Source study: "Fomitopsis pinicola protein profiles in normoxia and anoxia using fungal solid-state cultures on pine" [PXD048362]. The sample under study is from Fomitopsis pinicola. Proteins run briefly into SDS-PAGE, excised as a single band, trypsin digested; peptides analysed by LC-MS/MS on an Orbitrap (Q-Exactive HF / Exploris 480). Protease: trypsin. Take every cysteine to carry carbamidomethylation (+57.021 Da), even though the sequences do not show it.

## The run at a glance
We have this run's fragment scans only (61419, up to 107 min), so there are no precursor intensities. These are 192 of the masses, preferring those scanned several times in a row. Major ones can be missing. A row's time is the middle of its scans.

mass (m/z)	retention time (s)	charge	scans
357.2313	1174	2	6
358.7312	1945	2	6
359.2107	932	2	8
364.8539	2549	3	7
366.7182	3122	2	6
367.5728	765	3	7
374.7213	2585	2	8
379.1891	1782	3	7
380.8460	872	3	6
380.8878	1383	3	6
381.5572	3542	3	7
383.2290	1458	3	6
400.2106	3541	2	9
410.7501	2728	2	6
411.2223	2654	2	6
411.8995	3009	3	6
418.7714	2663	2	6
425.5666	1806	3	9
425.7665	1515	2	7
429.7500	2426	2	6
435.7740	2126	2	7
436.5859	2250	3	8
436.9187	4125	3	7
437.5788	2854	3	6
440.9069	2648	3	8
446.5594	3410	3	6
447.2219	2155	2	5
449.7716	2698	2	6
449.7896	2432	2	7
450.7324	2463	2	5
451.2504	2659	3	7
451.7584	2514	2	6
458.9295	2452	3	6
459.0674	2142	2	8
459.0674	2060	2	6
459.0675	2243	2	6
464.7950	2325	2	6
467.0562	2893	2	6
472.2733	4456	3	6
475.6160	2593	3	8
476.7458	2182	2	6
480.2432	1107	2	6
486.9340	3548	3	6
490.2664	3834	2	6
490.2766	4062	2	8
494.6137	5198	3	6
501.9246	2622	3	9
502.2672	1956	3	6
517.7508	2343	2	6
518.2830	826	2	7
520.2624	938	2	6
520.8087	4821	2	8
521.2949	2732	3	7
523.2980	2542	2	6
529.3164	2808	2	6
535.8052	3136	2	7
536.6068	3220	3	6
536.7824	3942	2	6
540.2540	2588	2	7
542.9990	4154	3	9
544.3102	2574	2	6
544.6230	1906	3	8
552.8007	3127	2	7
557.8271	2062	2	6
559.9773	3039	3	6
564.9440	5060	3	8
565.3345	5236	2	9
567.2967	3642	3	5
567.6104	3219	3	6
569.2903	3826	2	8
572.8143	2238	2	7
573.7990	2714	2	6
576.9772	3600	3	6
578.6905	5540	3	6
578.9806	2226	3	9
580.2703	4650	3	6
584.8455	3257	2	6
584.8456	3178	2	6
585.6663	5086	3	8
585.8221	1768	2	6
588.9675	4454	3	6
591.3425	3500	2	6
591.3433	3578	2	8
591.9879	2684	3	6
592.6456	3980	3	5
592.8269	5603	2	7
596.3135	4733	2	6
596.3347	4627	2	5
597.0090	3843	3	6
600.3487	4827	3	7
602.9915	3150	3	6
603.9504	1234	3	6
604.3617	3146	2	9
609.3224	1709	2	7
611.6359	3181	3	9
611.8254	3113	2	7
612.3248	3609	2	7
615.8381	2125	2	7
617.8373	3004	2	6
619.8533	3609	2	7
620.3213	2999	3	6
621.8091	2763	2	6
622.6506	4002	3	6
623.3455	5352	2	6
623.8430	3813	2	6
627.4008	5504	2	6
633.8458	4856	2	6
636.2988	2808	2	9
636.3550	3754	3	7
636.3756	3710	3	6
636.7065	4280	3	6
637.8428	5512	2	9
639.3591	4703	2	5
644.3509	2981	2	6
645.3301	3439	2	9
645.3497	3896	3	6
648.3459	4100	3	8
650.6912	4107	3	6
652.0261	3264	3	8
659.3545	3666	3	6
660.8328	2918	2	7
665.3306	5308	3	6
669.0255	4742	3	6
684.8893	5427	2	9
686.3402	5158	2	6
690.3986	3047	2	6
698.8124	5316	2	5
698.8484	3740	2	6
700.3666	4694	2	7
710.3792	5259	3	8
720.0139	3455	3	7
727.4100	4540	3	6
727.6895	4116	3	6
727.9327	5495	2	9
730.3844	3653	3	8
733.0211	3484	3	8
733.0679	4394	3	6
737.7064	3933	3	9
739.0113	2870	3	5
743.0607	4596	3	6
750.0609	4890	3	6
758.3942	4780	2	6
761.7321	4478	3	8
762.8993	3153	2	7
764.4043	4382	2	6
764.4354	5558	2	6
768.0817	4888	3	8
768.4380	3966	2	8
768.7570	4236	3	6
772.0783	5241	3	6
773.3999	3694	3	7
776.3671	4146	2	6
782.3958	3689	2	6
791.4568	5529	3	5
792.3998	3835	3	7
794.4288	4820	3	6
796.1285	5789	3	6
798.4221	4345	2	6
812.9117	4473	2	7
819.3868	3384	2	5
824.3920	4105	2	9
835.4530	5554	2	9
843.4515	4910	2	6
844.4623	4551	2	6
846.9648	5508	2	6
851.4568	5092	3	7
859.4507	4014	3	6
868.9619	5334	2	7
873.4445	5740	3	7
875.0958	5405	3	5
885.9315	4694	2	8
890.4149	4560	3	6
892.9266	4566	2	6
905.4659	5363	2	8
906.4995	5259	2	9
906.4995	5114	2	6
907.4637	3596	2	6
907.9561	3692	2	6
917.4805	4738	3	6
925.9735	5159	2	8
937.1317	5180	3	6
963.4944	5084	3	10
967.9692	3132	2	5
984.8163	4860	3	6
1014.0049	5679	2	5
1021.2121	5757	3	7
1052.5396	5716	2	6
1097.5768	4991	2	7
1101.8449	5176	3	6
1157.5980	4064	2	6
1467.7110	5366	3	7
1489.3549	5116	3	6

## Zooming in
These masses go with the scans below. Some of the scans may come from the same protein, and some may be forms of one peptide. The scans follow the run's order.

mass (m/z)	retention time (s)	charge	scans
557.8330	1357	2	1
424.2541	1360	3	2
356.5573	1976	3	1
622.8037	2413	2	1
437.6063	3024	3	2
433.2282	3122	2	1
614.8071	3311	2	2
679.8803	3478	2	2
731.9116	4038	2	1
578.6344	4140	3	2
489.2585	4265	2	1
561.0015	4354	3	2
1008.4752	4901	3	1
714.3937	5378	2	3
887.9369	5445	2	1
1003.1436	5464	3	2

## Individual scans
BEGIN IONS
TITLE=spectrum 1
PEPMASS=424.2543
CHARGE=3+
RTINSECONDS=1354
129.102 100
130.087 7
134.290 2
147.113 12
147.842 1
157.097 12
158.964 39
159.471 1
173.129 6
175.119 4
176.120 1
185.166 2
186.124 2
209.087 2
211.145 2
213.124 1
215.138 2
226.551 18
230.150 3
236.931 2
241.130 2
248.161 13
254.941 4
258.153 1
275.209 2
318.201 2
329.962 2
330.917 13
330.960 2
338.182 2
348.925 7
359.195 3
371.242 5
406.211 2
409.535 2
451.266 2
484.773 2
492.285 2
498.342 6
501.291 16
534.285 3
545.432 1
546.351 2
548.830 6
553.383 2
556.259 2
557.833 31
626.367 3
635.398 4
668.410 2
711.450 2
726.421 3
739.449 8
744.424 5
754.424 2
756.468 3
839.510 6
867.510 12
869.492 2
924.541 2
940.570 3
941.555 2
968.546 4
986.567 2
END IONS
Best match: GVLTRPLSAQTK
Estimated confidence: very high
Identified fragments:
a(2) 129.10
y(1)-NH3 130.09
y(1) 147.11
b(2) 157.10
internal PL 211.15
internal LT 215.14
y(2)-H2O 230.15
y(2) 248.16
y(3)-NH3 359.20
internal LTR 371.24
y(9)-H2O++ 492.29
y(9)++ 501.29
y(5) 534.29
y(10)-H2O++ 548.83
y(10)++ 557.83
y(7)-H2O 726.42
y(7) 744.42

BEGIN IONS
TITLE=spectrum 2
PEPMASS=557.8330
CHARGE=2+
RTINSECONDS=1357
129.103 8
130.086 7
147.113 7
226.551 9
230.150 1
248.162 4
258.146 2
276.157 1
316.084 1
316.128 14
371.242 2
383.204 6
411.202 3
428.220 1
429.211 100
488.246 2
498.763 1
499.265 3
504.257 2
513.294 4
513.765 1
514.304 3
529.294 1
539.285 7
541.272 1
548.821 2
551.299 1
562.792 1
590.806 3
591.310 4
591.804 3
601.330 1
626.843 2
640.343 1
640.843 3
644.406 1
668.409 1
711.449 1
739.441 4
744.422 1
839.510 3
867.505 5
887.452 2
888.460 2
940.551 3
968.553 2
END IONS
Compared with scan 1, this peptide measures about 156.09 Da lighter. Shared peaks include that scan's y(1), y(2) and y(7).
Best match: LTRPLSAQTK
Estimated confidence: very high
Identified fragments:
y(1)-H2O 129.10
y(1)-NH3 130.09
y(1) 147.11
y(2)-H2O 230.15
y(2) 248.16
b(3) 371.24
parent-H2O++ 548.82
b(6) 668.41
a(7) 711.45
b(7) 739.44
y(7) 744.42
a(8) 839.51
b(8) 867.51
a(9) 940.55
b(9) 968.55

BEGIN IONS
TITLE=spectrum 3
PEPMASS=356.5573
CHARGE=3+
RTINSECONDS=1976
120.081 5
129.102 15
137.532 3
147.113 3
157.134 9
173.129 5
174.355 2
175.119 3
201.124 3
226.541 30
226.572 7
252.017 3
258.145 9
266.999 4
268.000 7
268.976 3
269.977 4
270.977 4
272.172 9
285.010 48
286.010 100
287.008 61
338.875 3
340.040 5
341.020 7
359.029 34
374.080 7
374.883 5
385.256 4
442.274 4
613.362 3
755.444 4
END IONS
Best match: AIKELQLPR
Estimated confidence: high
Identified fragments:
a(2) 157.13
y(1) 175.12
y(2) 272.17
y(3) 385.26
y(6) 755.44

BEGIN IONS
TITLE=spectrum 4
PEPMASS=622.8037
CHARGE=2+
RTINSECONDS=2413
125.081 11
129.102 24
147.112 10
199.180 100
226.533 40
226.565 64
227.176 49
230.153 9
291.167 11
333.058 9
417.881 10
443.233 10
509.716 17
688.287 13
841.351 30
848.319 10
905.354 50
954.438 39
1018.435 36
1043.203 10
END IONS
Best match: LILGCM(ox)SYGSK
Estimated confidence: moderate
Other candidates: IILGCM(ox)SYGSK [very low]
The I/L forms fit the peaks equally well.
Identified fragments for the first candidate:
y(1)-H2O 129.10
y(1) 147.11
a(2) 199.18
b(2) 227.18
y(3) 291.17
y(9)++ 509.72
y(6) 688.29
y(8)-CH4SO 841.35
y(7) 848.32
y(8) 905.35
b(8) 954.44
y(9) 1018.44

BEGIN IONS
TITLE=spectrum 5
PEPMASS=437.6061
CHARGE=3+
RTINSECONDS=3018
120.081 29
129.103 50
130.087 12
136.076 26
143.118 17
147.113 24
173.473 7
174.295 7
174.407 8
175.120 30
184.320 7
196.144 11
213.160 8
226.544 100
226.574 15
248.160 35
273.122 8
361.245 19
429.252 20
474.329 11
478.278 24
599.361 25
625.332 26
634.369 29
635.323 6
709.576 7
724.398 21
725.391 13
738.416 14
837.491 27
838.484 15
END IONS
Best match: LPREELVILTK
Estimated confidence: high
Other candidates: LPREELVIITK [very low]
The I/L forms fit the peaks equally well.
Identified fragments for the first candidate:
y(1)-H2O 129.10
y(1)-NH3 130.09
y(1) 147.11
b(3)-H2O++ 175.12
y(2) 248.16
y(3) 361.25
y(4) 474.33
b(4)-H2O 478.28
y(10)++ 599.36
b(5) 625.33
internal PREELV 724.40
b(6) 738.42
b(7) 837.49

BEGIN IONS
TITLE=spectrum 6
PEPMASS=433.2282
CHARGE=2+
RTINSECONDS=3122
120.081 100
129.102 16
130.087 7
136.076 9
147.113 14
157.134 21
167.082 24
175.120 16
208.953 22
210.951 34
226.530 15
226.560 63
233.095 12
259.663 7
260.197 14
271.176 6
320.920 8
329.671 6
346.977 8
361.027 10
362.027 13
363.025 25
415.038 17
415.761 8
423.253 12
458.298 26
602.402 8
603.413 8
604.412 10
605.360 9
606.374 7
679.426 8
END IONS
Best match: EMFPTLK
Estimated confidence: high
Identified fragments:
Imm-F 120.08
y(1)-H2O 129.10
y(1)-NH3 130.09
y(1) 147.11
a(2) 233.10
y(2) 260.20
y(4) 458.30
y(5) 605.36

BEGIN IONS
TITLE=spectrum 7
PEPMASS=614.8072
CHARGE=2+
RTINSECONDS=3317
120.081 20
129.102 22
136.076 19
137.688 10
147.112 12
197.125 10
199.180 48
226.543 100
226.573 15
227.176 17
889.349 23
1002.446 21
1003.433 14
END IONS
Best match: LILGCMSYGSK
Estimated confidence: moderate
Other candidates: IILGCMSYGSK [very low]
The I/L forms fit the peaks equally well.
Identified fragments for the first candidate:
y(1)-H2O 129.10
Imm-Y 136.08
y(1) 147.11
a(2) 199.18
b(2) 227.18
y(8) 889.35
y(9) 1002.45

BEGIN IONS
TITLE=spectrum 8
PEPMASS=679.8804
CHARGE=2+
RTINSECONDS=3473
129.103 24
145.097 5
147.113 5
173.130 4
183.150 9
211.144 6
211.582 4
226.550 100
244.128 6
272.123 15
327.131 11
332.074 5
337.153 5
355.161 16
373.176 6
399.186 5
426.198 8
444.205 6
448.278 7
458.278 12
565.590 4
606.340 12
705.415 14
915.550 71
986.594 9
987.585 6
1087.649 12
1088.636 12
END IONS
Best match: DGVTAPIVGTTSLK
Estimated confidence: very high
Identified fragments:
y(1)-H2O 129.10
y(1) 147.11
internal PI-CO 183.15
internal PI 211.14
a(3) 244.13
b(3) 272.12
b(4)-H2O 355.16
b(4) 373.18
b(5)-H2O 426.20
b(5) 444.21
y(4) 448.28
y(9)++ 458.28
y(6) 606.34
y(7) 705.42
y(9) 915.55
y(10) 986.59
y(11) 1087.65

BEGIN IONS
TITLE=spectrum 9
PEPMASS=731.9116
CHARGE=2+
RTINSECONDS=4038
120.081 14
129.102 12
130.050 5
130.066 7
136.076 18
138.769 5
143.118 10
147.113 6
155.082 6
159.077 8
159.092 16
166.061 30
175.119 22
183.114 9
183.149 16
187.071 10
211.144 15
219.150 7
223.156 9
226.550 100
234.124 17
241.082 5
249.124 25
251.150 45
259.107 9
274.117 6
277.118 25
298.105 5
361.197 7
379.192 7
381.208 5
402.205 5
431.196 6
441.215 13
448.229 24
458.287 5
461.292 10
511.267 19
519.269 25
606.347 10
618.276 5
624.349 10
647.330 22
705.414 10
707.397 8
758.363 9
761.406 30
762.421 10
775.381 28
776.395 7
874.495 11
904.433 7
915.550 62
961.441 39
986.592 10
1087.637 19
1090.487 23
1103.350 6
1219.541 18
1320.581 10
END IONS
Best match: EFVTAPIVGTTSLK
Estimated confidence: very high
Identified fragments:
Imm-F 120.08
y(1)-H2O 129.10
y(1) 147.11
a(2) 249.12
b(2)-H2O 259.11
b(2) 277.12
y(6) 606.35
y(7) 705.41
y(9) 915.55
y(10) 986.59
y(11) 1087.64
Likely interfering peptide: IHPIWNLTEEGEQQASWR [z=3] - y(1) 175.12, b(2) 251.15, y(2) 361.20, y(3) 448.23, y(4) 519.27, y(5) 647.33, b(6) 761.41, y(6) 775.38, b(7) 874.50, y(7) 904.43, y(9) 1090.49, y(10) 1219.54, y(11) 1320.58

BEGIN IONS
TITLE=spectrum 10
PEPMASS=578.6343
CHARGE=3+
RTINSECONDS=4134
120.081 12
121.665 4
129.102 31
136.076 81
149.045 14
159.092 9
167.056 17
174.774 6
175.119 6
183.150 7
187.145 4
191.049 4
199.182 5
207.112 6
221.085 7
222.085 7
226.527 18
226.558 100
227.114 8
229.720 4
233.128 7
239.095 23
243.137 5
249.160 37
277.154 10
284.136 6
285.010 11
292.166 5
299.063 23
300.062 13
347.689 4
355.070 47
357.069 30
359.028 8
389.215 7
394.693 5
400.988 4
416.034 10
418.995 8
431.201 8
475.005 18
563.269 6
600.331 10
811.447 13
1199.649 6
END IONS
Best match: YLEEPYKPLAVFGHA
Estimated confidence: high
Identified fragments:
Imm-F 120.08
Imm-Y 136.08
y(2) 227.11
a(2) 249.16
b(2) 277.15
y(3) 284.14
internal PYK 389.22
y(4) 431.20
y(11)++ 600.33
y(8) 811.45
y(11) 1199.65

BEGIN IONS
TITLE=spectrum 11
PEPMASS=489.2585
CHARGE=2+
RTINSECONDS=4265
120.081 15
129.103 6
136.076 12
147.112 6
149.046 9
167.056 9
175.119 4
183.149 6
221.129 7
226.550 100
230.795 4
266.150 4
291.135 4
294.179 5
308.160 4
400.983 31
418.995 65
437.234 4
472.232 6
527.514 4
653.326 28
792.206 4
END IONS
Best match: NPLPDFFK
Estimated confidence: moderate
Identified fragments:
Imm-F 120.08
y(1)-H2O 129.10
y(1) 147.11
y(2) 294.18
b(3)-NH3 308.16
y(5) 653.33

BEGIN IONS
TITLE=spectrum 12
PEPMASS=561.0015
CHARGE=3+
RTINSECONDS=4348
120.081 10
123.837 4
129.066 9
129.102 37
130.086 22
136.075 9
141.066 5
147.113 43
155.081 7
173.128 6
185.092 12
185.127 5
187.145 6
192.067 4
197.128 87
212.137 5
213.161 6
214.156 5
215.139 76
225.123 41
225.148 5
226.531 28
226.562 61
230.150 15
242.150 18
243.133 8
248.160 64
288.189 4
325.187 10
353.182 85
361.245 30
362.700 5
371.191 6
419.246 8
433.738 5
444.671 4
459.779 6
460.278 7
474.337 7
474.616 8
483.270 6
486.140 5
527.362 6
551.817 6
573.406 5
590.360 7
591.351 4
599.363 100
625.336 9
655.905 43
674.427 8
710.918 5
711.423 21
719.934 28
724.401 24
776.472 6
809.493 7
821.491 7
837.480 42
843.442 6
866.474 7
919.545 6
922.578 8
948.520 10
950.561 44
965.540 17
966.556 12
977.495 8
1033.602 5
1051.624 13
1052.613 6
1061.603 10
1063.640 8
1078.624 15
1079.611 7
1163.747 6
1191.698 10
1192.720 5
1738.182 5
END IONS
Compared with scan 5, the neutral mass is about 370.19 Da heavier. Recurring here: that scan's y(1), y(2), y(3) and y(10)++.
Best match: ELQLPREELVILTK
Estimated confidence: very high
Identified fragments:
y(1)-H2O 129.10
y(1)-NH3 130.09
y(1) 147.11
internal LV 213.16
internal LQ-CO 214.16
a(2) 215.14
b(2)-H2O 225.12
y(2)-H2O 230.15
internal LQ 242.15
b(2) 243.13
y(2) 248.16
b(3)-H2O 353.18
y(3) 361.25
b(3) 371.19
b(7)++ 433.74
y(10)-H2O++ 590.36
y(10)++ 599.36
y(11)++ 655.91
y(12)-NH3++ 711.42
y(12)++ 719.93
internal PREELV 724.40
y(13)++ 776.47
b(7) 866.47
b(8)-H2O 977.50

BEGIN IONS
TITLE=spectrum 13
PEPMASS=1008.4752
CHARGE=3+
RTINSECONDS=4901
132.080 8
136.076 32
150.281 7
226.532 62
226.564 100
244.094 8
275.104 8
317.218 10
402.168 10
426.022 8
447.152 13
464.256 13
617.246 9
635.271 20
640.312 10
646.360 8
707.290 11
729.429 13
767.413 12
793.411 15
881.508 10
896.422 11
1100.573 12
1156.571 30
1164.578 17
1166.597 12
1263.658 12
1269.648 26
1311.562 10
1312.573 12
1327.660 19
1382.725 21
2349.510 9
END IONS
Best match: YAYDHGIQTFDTANVYSNGLSEIM(ox)LGK
Estimated confidence: high
Identified fragments:
Imm-Y 136.08
y(3) 317.22
y(4) 464.26
b(6) 707.29
y(7) 793.41
y(11) 1164.58
y(12)-CH4SO 1263.66
b(11) 1311.56
b(11) M+1 1312.57
y(12) 1327.66

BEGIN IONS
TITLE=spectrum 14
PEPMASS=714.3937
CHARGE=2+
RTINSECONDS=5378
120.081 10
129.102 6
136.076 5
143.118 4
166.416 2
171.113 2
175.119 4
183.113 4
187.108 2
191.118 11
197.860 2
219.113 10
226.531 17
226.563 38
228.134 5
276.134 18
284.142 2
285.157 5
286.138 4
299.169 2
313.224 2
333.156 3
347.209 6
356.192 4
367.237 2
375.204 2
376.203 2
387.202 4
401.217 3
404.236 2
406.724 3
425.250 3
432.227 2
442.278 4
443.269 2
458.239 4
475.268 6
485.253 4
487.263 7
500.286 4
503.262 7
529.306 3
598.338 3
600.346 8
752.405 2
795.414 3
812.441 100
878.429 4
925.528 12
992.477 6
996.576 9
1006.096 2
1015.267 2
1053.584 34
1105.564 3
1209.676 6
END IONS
Best match: AFGVGAIPWSPLGR
Estimated confidence: very high
Identified fragments:
Imm-F 120.08
internal LG-CO 143.12
internal LG 171.11
y(1) 175.12
a(2) 191.12
b(2) 219.11
internal VGA 228.13
b(3) 276.13
internal PW 284.14
internal GVGA 285.16
a(4) 347.21
b(4) 375.20
y(7)++ 406.72
y(4)-NH3 425.25
b(5) 432.23
y(4) 442.28
a(6) 475.27
b(6)-H2O 485.25
b(6) 503.26
y(5) 529.31
b(7)-H2O 598.34
y(7)-NH3 795.41
y(7) 812.44
y(8) 925.53
y(10) 1053.58
y(12) 1209.68

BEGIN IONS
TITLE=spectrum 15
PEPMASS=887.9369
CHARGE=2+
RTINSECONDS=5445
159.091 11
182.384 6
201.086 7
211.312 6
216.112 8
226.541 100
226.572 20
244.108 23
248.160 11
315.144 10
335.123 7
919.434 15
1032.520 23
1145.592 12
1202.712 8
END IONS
Best match: GWAEWLIEDQAEVTK
Estimated confidence: high
Identified fragments:
Imm-W 159.09
internal AE 201.09
a(2) 216.11
b(2) 244.11
y(2) 248.16
b(3) 315.14
y(8) 919.43
y(9) 1032.52
y(10) 1145.59

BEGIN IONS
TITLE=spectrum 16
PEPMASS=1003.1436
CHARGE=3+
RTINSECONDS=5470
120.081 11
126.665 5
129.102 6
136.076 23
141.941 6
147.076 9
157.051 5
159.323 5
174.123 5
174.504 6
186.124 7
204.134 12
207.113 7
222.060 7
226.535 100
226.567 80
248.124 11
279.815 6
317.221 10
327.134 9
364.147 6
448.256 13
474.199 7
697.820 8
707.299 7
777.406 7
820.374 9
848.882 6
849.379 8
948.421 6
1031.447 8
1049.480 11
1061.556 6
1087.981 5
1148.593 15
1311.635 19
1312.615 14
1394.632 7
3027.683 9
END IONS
Compared with scan 13, the neutral mass is about 15.99 Da lighter. The peaks in common include scan 13's y(3). Shifted by that mass: scan 13's y(4) to 448.26, y(7) to 777.41, y(11) to 1148.59.
Best match: YAYDHGIQTFDTANVYSNGLSEIMLGK
Estimated confidence: high
Identified fragments:
Imm-F 120.08
y(1)-H2O 129.10
Imm-Y 136.08
y(2)-H2O 186.12
y(2) 204.13
a(2) 207.11
y(3) 317.22
internal TFD 364.15
y(4) 448.26
y(7) 777.41
b(7) 820.37
b(15)++ 848.88
b(15)++ M+1 849.38
b(8) 948.42
b(9)-H2O 1031.45
b(9) 1049.48
y(10) 1061.56
y(11) 1148.59

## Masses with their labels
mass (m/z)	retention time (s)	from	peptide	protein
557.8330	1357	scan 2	LTRPLSAQTK	NADP-dependent oxidoreductase domain-containing protein (S8DNT8)
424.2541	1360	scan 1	GVLTRPLSAQTK	NADP-dependent oxidoreductase domain-containing protein (S8DNT8)
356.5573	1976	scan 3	AIKELQLPR	NADP-dependent oxidoreductase domain-containing protein (S8DNT8)
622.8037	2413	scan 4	LILGCM(ox)SYGSK (I or L uncertain)	NADP-dependent oxidoreductase domain-containing protein (S8DNT8)
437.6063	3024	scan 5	LPREELVILTK	NADP-dependent oxidoreductase domain-containing protein (S8DNT8)
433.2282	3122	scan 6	EMFPTLK	NADP-dependent oxidoreductase domain-containing protein (S8DNT8)
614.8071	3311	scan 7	LILGCMSYGSK (I or L uncertain)	NADP-dependent oxidoreductase domain-containing protein (S8DNT8)
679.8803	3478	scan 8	DGVTAPIVGTTSLK	NADP-dependent oxidoreductase domain-containing protein (S8DNT8)
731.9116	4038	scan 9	EFVTAPIVGTTSLK	a variant or close relative of NADP-dependent oxidoreductase domain-containing protein (S8DNT8)
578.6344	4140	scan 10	YLEEPYKPLAVFGHA	NADP-dependent oxidoreductase domain-containing protein (S8DNT8)
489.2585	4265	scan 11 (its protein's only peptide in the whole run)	NPLPDFFK (uncertain)	AMP deaminase (A0A165TUM3), if the peptide is right (rests on one peptide)
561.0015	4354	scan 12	ELQLPREELVILTK	NADP-dependent oxidoreductase domain-containing protein (S8DNT8)
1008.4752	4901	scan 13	YAYDHGIQTFDTANVYSNGLSEIM(ox)LGK	NADP-dependent oxidoreductase domain-containing protein (S8DNT8)
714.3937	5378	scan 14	AFGVGAIPWSPLGR	NADP-dependent oxidoreductase domain-containing protein (S8DNT8)
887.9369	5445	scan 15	GWAEWLIEDQAEVTK	NADP-dependent oxidoreductase domain-containing protein (S8DNT8)
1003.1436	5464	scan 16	YAYDHGIQTFDTANVYSNGLSEIMLGK	NADP-dependent oxidoreductase domain-containing protein (S8DNT8)

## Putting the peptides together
- Scans 1, 2, 3, 4, 5, 6, 7, 8, 9, 10, 12, 13, 14, 15 and 16: 13 peptides of NADP-dependent oxidoreductase domain-containing protein (FOMPIDRAFT_1026259, S8DNT8, Fomitopsis schrenkii) or of its close relatives.